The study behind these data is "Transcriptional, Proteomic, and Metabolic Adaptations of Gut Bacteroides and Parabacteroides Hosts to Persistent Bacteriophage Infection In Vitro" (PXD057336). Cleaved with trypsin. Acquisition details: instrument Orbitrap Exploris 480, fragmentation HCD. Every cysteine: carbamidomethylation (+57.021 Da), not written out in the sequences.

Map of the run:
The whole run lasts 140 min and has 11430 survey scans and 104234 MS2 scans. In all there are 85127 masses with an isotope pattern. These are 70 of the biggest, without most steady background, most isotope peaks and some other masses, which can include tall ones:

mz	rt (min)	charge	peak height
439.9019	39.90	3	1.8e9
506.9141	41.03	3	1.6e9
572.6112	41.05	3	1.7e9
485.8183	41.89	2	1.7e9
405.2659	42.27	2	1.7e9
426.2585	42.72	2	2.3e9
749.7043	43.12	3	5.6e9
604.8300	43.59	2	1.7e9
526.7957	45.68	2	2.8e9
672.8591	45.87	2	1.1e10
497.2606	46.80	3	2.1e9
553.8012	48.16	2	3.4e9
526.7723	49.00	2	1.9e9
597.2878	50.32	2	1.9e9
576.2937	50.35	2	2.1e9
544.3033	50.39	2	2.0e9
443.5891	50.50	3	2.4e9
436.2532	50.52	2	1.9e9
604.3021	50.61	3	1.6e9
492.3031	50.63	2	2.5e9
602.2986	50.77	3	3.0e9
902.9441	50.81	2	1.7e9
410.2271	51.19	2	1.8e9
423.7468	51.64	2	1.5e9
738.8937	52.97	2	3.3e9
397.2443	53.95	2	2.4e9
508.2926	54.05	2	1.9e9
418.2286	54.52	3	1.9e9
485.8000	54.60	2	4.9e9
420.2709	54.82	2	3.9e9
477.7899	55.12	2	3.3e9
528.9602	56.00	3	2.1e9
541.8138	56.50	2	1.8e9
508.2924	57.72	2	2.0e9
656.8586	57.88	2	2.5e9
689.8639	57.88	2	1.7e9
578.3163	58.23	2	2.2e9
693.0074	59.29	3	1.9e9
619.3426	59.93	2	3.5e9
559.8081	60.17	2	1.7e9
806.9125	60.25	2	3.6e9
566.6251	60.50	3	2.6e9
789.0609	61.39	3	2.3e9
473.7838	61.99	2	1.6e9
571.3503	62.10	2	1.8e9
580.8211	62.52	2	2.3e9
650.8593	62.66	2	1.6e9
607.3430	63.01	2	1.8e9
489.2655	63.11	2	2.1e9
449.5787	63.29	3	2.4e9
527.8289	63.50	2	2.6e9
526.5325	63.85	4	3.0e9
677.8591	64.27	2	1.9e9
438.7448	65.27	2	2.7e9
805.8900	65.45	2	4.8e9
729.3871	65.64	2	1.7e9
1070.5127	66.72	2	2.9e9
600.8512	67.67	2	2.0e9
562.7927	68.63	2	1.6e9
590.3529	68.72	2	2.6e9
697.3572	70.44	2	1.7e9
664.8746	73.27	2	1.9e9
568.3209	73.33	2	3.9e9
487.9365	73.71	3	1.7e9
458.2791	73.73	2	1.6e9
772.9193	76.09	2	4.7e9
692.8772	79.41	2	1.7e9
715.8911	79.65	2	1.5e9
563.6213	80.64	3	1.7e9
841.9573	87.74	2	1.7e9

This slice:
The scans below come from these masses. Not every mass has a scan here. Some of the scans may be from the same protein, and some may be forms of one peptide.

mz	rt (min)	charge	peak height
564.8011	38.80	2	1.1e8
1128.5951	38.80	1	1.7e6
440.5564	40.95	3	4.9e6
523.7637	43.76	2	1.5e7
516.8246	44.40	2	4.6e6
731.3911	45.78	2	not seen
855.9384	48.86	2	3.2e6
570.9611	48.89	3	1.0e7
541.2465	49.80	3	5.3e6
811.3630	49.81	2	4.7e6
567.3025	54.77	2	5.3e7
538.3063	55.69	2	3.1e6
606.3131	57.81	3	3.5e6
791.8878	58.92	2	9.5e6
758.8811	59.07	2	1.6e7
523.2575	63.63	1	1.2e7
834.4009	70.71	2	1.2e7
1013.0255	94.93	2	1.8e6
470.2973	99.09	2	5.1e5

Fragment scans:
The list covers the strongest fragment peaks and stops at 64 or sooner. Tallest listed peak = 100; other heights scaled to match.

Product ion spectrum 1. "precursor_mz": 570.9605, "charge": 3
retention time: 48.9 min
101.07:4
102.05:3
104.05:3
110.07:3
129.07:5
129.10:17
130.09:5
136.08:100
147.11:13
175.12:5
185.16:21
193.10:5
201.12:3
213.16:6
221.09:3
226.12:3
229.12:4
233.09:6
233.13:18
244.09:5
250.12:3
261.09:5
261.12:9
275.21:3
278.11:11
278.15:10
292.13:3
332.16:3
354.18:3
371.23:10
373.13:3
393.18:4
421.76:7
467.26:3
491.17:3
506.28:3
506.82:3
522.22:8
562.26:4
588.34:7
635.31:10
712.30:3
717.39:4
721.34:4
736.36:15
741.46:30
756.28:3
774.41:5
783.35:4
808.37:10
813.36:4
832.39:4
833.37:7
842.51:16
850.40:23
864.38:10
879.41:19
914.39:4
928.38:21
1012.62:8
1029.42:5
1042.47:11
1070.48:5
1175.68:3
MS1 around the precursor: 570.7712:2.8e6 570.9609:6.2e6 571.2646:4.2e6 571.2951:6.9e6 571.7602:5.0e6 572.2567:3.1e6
Match: YNEEYGITPQQIKK
P(correct): 0.99
Protein: UvrABC system protein B (uvrB, A0AB37MAS1, Bacteroides intestinalis)
Peak identities:
136.08	Imm-Y
741.46	y6+
129.10	y1-H2O+
842.51	y7+
147.11	y1+
278.11	b2+
371.23	y6++
1012.62	y9+
588.34	y10++
421.76	y7++
130.09	y1-NH3+
261.09	b2-NH3+
193.10	YG-CO internal
774.41	y13++
244.09	NE internal
717.39	y12++
101.07	Imm-Q
250.12	a2+
354.18	PQQ internal
226.12	PQ internal
102.05	Imm-E
275.21	y2+
467.26	PQQI internal
221.09	YG internal
373.13	NEE internal
506.82	y9++
1175.68	y10+
756.28	b6+
Further peaks fit a co-eluting peptide: AGYNTIEDMK [z=2] - b2+ 129.07, y2+ 278.15, b3+ 292.13, y3+ 393.18, y4+ 522.22, y5+ 635.31, y6+ 736.36, y7+ 850.40, y9+ 1070.48

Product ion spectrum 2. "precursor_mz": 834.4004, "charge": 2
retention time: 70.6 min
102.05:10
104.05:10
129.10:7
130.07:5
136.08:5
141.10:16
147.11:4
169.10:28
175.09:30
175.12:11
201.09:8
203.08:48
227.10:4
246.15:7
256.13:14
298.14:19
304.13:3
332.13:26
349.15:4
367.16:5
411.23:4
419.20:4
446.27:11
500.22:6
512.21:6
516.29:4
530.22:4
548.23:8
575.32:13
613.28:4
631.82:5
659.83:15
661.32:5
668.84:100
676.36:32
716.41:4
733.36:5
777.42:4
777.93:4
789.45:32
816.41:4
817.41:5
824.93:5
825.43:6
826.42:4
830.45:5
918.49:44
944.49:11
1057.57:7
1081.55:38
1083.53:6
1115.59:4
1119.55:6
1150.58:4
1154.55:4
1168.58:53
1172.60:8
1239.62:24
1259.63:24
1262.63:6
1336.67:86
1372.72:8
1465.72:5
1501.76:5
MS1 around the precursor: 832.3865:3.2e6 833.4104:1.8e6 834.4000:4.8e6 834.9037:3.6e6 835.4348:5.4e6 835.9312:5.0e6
Match: MAEPASYELTESIAR
P(correct): 0.99
Protein: tRNA uridine 5-carboxymethylaminomethyl modification enzyme MnmG (mnmG, A0A6N2WX39, Bacteroides intestinalis)
Peak identities:
668.84	y12++
1336.67	y12+
1168.58	y10+
203.08	b2+
918.49	y8+
1081.55	y9+
789.45	y7+
676.36	y6+
175.09	a2+
169.10	PA internal
332.13	b3+
1239.62	y11+
298.14	AEP internal
141.10	PA-CO internal
659.83	y12-H2O++
256.13	PAS internal
575.32	y5+
446.27	y4+
175.12	y1+
104.05	Imm-M
102.05	Imm-E
201.09	AE internal
548.23	PASYE internal
246.15	y2+
500.22	b5+
1465.72	y13+
733.36	y13++
136.08	Imm-Y
661.32	PASYEL internal
1150.58	y10-H2O+
227.10	EP internal
304.13	a3+

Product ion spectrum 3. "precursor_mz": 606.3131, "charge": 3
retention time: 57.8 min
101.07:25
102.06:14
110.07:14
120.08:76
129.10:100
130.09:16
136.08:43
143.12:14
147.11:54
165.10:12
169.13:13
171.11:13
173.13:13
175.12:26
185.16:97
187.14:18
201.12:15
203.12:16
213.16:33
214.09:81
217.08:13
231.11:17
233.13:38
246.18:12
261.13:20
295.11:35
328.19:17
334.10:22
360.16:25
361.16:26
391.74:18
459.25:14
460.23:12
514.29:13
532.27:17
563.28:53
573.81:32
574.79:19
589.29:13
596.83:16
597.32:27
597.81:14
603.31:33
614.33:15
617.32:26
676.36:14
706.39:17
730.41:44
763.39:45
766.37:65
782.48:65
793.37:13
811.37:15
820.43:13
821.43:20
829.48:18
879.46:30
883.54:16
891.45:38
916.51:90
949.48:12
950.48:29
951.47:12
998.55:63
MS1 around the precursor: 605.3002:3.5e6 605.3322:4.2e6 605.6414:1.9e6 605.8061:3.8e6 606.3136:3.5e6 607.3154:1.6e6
Match: GKFNYNSIQSLSTEAR picked at isotope +2
P(correct): 0.90
Protein: tRNA uridine 5-carboxymethylaminomethyl modification enzyme MnmG (mnmG, A0A6N2WX39, Bacteroides intestinalis)
Peak identities:
120.08	Imm-F
563.28	y5+
763.39	y7+
136.08	Imm-Y
891.45	y8+
603.31	y11++
175.12	y1+
101.07	Imm-Q
811.37	b7+
102.06	Imm-E
676.36	y6+
793.37	b7-H2O+

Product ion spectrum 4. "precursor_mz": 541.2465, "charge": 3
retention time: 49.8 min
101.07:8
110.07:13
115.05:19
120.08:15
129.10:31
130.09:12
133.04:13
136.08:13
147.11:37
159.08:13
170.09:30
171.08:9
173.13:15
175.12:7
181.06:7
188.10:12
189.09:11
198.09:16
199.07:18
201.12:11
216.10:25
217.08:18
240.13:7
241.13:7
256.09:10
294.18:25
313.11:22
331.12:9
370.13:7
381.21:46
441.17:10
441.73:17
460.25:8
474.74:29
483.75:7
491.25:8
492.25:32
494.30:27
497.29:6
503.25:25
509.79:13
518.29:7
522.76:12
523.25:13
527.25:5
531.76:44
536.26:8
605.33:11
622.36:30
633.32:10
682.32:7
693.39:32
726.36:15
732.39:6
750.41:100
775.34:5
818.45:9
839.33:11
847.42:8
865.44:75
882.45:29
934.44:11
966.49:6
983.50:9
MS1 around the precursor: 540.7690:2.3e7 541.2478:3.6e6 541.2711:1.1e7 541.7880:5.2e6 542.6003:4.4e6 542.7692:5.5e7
Match: CNYIHSDVDTLER
P(correct): 0.90
Protein: UvrABC system protein B (uvrB, A0AB37MAS1, Bacteroides intestinalis)
Peak identities:
110.07	Imm-H
136.08	Imm-Y
133.04	a1+
934.44	y8+
633.32	y5+
536.26	y9++
847.42	y7+
175.12	y1+
518.29	y4+
732.39	y6+
527.25	y9-H2O++
Further peaks fit a co-eluting peptide: GGTDGAQLSFK [z=2] - b2+ 115.05, y1+ 147.11, b3+ 216.10, y2+ 294.18, b4+ 331.12, y3+ 381.21, y4+ 494.30, y5+ 622.36, y6+ 693.39, y7+ 750.41, y8+ 865.44, y9+ 966.49

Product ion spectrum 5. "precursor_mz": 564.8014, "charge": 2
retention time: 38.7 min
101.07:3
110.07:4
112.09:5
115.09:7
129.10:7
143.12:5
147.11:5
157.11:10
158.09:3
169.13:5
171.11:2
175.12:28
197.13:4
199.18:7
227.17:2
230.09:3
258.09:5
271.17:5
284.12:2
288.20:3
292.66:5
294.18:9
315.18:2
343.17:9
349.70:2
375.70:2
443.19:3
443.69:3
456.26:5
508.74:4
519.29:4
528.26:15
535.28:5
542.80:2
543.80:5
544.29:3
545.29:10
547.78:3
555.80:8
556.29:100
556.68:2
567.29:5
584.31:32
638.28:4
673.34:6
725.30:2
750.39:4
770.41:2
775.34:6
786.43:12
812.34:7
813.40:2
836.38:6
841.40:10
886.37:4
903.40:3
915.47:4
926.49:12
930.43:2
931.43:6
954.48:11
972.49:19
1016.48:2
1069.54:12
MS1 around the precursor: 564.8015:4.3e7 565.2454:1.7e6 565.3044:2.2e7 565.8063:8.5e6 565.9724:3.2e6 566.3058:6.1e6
Match: RGEIQPCIR
P(correct): 0.99
Protein: Ion-translocating oxidoreductase complex subunit C (rsxC, A0A3E4KR04, Bacteroides intestinalis)
Peak identities:
556.29	p-NH3++
584.31	b5+
175.12	y1+
972.49	y8+
528.26	y4-NH3+
786.43	y6+
926.49	a8+
954.48	b8+
157.11	y1-H2O+
841.40	b7+
545.29	y4+
343.17	b3+
555.80	p-H2O++
673.34	y5+
112.09	Imm-R-NH3
271.17	y2-NH3+
456.26	b4+
567.29	b5-NH3+
292.66	b5++
258.09	PC internal
915.47	y7+
230.09	PC-CO internal
101.07	Imm-Q
288.20	y2+
158.09	y1-NH3+
315.18	a3+
Further peaks fit a co-eluting peptide: LLQHNDDFK [z=2] - y1+ 147.11, y2+ 294.18, y5+ 638.28, y6+ 775.34, y7+ 903.40, y8+ 1016.48

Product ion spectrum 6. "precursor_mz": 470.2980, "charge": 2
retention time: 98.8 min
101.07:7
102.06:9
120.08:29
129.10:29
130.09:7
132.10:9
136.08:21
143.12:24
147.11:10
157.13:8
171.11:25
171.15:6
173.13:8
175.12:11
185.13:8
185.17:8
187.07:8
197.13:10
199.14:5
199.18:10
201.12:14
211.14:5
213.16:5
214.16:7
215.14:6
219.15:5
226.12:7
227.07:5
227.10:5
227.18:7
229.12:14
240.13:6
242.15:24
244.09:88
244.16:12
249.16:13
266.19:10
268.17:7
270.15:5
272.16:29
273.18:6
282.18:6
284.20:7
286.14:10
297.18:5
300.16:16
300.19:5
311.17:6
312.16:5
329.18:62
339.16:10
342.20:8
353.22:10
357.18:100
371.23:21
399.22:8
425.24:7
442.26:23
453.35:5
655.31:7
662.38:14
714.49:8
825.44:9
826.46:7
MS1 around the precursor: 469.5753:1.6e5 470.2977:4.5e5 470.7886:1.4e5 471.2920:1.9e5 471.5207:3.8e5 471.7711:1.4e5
Match: unknown

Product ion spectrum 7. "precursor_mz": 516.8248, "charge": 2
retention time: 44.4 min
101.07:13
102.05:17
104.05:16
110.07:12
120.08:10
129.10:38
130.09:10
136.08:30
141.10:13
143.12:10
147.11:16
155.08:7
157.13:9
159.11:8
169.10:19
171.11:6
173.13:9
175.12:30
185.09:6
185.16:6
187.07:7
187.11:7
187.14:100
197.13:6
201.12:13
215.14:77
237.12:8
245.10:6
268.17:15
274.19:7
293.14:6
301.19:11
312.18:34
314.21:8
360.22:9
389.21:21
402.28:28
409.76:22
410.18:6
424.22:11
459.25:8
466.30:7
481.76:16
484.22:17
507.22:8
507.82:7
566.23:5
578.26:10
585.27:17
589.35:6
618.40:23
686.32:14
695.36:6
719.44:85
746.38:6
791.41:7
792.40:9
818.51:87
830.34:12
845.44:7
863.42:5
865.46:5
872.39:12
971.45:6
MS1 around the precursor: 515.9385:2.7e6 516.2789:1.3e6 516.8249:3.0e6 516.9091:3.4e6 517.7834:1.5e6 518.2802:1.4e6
Match: TLVTTLTKR
P(correct): 0.99
Protein: UvrABC system protein B (uvrB, A0AB37MAS1, Bacteroides intestinalis)
Peak identities:
187.14	a2+
818.51	y7+
719.44	y6+
215.14	b2+
175.12	y1+
618.40	y5+
409.76	y7++
201.12	VT internal
301.19	y5-NH3++
360.22	y6++
173.13	VT-CO internal
314.21	b3+
466.30	y8++
507.82	p-H2O++
197.13	b2-H2O+
Further peaks fit a co-eluting peptide: APM(+15.99)YVVGETTGDHR [z=3] - b2+ 169.10, y2+ 312.18, y4+ 484.22, b5+ 578.26, y5+ 585.27, y6+ 686.32, y8+ 872.39, y9+ 971.45

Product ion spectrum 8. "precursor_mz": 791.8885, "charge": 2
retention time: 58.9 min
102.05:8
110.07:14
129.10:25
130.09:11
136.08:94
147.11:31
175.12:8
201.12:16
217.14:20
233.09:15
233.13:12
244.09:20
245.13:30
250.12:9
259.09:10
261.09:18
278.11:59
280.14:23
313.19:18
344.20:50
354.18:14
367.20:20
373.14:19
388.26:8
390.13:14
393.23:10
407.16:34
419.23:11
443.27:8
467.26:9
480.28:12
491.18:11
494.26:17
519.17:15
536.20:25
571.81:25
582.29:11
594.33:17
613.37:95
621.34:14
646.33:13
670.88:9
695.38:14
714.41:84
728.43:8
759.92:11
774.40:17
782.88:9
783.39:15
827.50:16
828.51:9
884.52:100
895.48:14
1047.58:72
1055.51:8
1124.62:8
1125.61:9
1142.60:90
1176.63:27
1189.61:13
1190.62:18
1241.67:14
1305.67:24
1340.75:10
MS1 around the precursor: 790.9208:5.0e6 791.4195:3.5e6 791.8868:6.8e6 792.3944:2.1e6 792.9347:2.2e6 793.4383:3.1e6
Compared with scan 1, the neutral mass is about 128.10 Da lighter. Shared peaks include scan 1's b2+ and y1+. Shifted by that mass: scan 1's y6+ to 613.37 (y5+ here), y7+ to 714.41 (y6+ here), y9+ to 884.52 (y8+ here), y10+ to 1047.58 (y9+ here).
Match: YNEEYGITPQQIK
P(correct): 0.99
Protein: UvrABC system protein B (uvrB, A0AB37MAS1, Bacteroides intestinalis)
Peak identities:
884.52	y8+
613.37	y5+
136.08	Imm-Y
714.41	y6+
1047.58	y9+
278.11	b2+
407.16	b3+
147.11	y1+
1176.63	y10+
536.20	b4+
129.10	y1-H2O+
1305.67	y11+
244.09	NE internal
373.14	NEE internal
261.09	b2-NH3+
827.50	y7+
783.39	p-NH3++
519.17	b4-NH3+
390.13	b3-NH3+
354.18	PQQ internal
130.09	y1-NH3+
259.09	EE internal
782.88	p-H2O++
467.26	PQQI internal
250.12	a2+
102.05	Imm-E
388.26	y3+

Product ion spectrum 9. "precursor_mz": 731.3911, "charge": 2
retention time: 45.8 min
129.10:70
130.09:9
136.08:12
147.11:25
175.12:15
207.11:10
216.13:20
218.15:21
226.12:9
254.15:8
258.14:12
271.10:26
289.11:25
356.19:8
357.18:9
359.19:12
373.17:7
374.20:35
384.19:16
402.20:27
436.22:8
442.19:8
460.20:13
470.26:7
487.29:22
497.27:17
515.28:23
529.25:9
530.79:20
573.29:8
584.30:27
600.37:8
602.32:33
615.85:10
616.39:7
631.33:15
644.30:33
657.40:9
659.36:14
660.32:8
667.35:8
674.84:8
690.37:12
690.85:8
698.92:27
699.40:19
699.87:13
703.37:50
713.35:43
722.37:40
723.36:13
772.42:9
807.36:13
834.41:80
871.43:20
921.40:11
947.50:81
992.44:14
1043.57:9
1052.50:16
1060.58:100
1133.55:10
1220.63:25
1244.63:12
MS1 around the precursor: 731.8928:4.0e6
Match: GSSGILIMNNKEAK
P(correct): 0.99
Protein: Ion-translocating oxidoreductase complex subunit C (rsxC, A0A3E4KR04, Bacteroides intestinalis)
Peak identities:
1060.58	y9+
947.50	y8+
834.41	y7+
129.10	y1-H2O+
703.37	y6+
374.20	a5+
402.20	b5+
271.10	b4-H2O+
289.11	b4+
147.11	y1+
515.28	b6+
487.29	a6+
218.15	y2+
530.79	y9++
497.27	b6-H2O+
384.19	b5-H2O+
659.36	y12++
1244.63	b12+
258.14	KE internal
615.85	y11++
130.09	y1-NH3+
Further peaks fit a co-eluting peptide: EAKDM(+15.99)VDGAPSVVK [z=2] - y6+ 600.37, y7+ 657.40, y8+ 772.42, y11+ 1133.55

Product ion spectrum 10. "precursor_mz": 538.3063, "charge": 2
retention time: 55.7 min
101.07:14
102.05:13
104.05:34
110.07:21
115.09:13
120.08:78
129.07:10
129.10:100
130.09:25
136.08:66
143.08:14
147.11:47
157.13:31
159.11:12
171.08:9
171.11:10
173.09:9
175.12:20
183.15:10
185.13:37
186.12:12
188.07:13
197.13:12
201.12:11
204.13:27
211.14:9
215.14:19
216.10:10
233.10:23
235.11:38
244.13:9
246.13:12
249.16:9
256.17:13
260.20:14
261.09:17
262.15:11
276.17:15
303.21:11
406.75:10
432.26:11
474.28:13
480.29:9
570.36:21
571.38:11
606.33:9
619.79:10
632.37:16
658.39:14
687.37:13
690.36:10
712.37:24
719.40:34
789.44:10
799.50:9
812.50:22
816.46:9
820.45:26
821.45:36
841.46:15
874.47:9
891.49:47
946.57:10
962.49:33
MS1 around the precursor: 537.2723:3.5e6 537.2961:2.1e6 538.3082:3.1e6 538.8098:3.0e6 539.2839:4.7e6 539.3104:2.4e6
Match: LAATSSLLSGR
P(correct): 0.90
Protein: UvrABC system protein B (uvrB, A0AB37MAS1, Bacteroides intestinalis)
Peak identities:
891.49	y9+
185.13	b2+
719.40	y7+
157.13	a2+
820.45	y8+
175.12	y1+
632.37	y6+
256.17	b3+
432.26	y4+
874.47	y9-NH3+

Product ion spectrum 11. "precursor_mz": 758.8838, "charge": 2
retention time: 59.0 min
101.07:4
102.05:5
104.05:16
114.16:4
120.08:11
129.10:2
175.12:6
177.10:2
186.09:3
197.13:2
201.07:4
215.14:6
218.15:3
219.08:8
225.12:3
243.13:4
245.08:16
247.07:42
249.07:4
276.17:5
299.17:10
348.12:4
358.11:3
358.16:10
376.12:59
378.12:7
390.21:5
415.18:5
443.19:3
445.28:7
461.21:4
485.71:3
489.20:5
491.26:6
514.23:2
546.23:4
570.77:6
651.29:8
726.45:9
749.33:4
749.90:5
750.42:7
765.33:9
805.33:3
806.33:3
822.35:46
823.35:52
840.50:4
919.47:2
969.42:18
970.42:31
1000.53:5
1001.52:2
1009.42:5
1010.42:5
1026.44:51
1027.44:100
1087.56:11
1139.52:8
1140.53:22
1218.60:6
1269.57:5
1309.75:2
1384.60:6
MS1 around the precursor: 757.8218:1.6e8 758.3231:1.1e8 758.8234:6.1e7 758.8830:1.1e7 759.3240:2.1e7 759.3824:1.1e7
Match: IGQMSCNPAIGGIAK
P(correct): 0.90
Protein: tRNA uridine 5-carboxymethylaminomethyl modification enzyme MnmG (mnmG, A0A6N2WX39, Bacteroides intestinalis)
Peak identities:
104.05	Imm-M
1087.56	y11+
299.17	b3+
726.45	y8+
445.28	y5+
1218.60	y12+
1000.53	y10+
840.50	y9+
101.07	Imm-Q
218.15	y2+
129.10	y1-H2O+
Further peaks fit a co-eluting peptide: MDELGFGNCTNTR [z=2] - y1+ 175.12, b2+ 247.07, y2+ 276.17, b3+ 376.12, y3+ 390.21, b5+ 546.23, y5+ 651.29, y6+ 765.33, y7+ 822.35, y8+ 969.42, y9+ 1026.44

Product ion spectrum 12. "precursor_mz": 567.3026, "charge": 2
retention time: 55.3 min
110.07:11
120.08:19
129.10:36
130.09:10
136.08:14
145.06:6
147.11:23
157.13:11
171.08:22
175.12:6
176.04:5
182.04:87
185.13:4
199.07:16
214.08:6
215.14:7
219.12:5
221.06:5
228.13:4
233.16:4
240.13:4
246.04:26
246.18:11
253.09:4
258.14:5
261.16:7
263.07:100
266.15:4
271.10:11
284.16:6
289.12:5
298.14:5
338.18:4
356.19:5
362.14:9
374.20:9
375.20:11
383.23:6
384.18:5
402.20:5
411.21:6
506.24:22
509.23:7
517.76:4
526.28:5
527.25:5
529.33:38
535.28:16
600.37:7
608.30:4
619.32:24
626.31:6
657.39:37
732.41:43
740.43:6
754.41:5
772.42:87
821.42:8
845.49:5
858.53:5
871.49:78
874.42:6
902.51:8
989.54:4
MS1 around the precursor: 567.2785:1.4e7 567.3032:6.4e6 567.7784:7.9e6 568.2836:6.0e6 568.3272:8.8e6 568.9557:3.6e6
Against scan 9, this peptide measures about 328.18 Da lighter. Recurring here: scan 9's b4+, b5+ and y1+. Moved by the same mass: scan 9's y6+ to 375.20 (y3+ here), y7+ to 506.24 (y4+ here), y8+ to 619.32 (y5+ here), y9+ to 732.41 (y6+ here).
Match: GSSGILIMNNK
P(correct): 0.99
Protein: Ion-translocating oxidoreductase complex subunit C (rsxC, A0A3E4KR04, Bacteroides intestinalis)
Peak identities:
732.41	y6+
129.10	y1-H2O+
619.32	y5+
147.11	y1+
506.24	y4+
375.20	y3+
271.10	b4-H2O+
130.09	y1-NH3+
374.20	a5+
902.51	y8+
261.16	y2+
145.06	b2+
214.08	b3-H2O+
289.12	b4+
845.49	y7+
258.14	SGI internal
402.20	b5+
384.18	b5-H2O+
989.54	y9+
240.13	SGI-H2O internal
Further peaks fit a co-eluting peptide: DM(+15.99)VDGAPSVVK [z=2] - y2+ 246.18, b2+ 263.07, b3+ 362.14, y5+ 529.33, y6+ 600.37, y7+ 657.39, y8+ 772.42, y9+ 871.49

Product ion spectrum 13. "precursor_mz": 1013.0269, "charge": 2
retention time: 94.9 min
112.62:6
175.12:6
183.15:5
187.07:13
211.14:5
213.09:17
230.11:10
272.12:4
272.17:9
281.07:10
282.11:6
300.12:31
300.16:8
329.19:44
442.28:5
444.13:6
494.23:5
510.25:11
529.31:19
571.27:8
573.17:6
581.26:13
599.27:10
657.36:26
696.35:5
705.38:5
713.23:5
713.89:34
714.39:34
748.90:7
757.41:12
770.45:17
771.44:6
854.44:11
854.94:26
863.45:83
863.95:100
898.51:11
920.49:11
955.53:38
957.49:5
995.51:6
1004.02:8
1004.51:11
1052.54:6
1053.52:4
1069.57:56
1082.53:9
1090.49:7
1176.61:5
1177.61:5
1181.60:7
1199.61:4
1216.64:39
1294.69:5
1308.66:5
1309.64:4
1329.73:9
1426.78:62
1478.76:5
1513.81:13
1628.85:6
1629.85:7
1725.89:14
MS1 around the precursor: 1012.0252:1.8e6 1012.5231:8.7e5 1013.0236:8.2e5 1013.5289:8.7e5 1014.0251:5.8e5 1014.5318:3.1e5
Match: EGLPDSPLFNGQIQSIGPR
P(correct): 0.99
Protein: tRNA uridine 5-carboxymethylaminomethyl modification enzyme MnmG (mnmG, A0A6N2WX39, Bacteroides intestinalis)
Peak identities:
863.95	y16++ M+1
863.45	y16++
1426.78	y13+
1069.57	y10+
329.19	y3+
1216.64	y11+
955.53	y9+
714.39	y13++ M+1
713.89	y13++
300.12	PDS internal
657.36	y6+
854.94	y16-NH3++
529.31	y5+
213.09	PD internal
770.45	y7+
1725.89	y16+
581.26	b6-H2O+
187.07	b2+
1513.81	y14+
757.41	y14++
898.51	y8+
510.25	PDSPL internal
854.44	y16-H2O++
1004.51	p-NH3++
599.27	b6+
1329.73	y12+
272.17	y2+
571.27	a6+
300.16	b3+
1004.02	p-H2O++
748.90	y14-NH3++
1629.85	y15+ M+1
1052.54	y10-NH3+
1628.85	y15+
282.11	PDS-H2O internal
175.12	y1+
442.28	y4+
211.14	LP internal
183.15	LP-CO internal
494.23	b5-H2O+
705.38	y13-NH3++
1199.61	y11-NH3+

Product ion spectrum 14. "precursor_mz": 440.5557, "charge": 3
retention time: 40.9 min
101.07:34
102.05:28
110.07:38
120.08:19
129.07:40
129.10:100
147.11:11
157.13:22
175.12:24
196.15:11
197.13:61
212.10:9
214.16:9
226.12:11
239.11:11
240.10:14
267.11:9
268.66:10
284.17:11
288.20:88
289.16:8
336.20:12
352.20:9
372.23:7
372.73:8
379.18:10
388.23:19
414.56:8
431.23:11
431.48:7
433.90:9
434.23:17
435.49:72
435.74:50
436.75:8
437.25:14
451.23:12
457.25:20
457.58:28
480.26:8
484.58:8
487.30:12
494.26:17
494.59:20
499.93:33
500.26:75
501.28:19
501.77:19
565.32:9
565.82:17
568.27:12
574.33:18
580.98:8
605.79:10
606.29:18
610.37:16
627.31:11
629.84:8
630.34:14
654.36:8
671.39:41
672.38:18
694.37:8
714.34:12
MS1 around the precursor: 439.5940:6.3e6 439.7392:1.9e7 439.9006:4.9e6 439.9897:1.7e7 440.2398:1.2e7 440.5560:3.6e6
Match: AIHEIEDDLHK
P(correct): 0.90
Protein: UvrABC system protein B (uvrB, A0AB37MAS1, Bacteroides intestinalis)
Peak identities:
129.10	y1-H2O+
110.07	Imm-H
102.05	Imm-E
157.13	a2+
568.27	y9++
451.23	b4+
284.17	y2+
147.11	y1+
627.31	y5+
226.12	b4++
379.18	y9+++
Further peaks fit a co-eluting peptide: QQFDKPSVVNR [z=3] - y1+ 175.12, y2+ 289.16, y3+ 388.23, y4+ 487.30, y5+ 574.33, y6+ 671.39

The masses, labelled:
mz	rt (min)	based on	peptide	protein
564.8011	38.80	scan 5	RGEIQPCIR	rsxC
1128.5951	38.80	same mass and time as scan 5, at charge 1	RGEIQPCIR	rsxC
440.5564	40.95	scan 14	AIHEIEDDLHK	uvrB
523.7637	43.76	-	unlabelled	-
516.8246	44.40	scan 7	TLVTTLTKR	uvrB
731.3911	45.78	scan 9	GSSGILIMNNKEAK	rsxC
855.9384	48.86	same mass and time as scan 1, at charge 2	YNEEYGITPQQIKK	uvrB
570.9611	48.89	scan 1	YNEEYGITPQQIKK	uvrB
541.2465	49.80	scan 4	CNYIHSDVDTLER	uvrB
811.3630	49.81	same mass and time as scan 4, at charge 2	CNYIHSDVDTLER	uvrB
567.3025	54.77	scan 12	GSSGILIMNNK	rsxC
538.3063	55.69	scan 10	LAATSSLLSGR	uvrB
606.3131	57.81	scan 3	GKFNYNSIQSLSTEAR picked at isotope +2	mnmG
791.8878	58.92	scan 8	YNEEYGITPQQIK	uvrB
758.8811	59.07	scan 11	IGQMSCNPAIGGIAK	mnmG
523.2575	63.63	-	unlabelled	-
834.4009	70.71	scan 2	MAEPASYELTESIAR	mnmG
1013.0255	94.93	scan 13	EGLPDSPLFNGQIQSIGPR	mnmG
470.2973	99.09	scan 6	unlabelled	-

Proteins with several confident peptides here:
- Scans 1, 4, 7, 8, 10 and 14: 6 peptides of UvrABC system protein B (uvrB, A0AB37MAS1, Bacteroides intestinalis). These scans cover residues 123-133, 258-268, 448-456, 472-484 and 577-590 of its 682 residues.
- Scans 2, 3, 11 and 13: 4 peptides of tRNA uridine 5-carboxymethylaminomethyl modification enzyme MnmG (mnmG, A0A6N2WX39, Bacteroides intestinalis). These scans cover residues 40-54, 173-187, 255-273 and 575-590 of its 624 residues.
- Scans 5, 9 and 12: 3 peptides of Ion-translocating oxidoreductase complex subunit C (rsxC, A0A3E4KR04, Bacteroides intestinalis). These scans cover residues 348-370 of its 445 residues.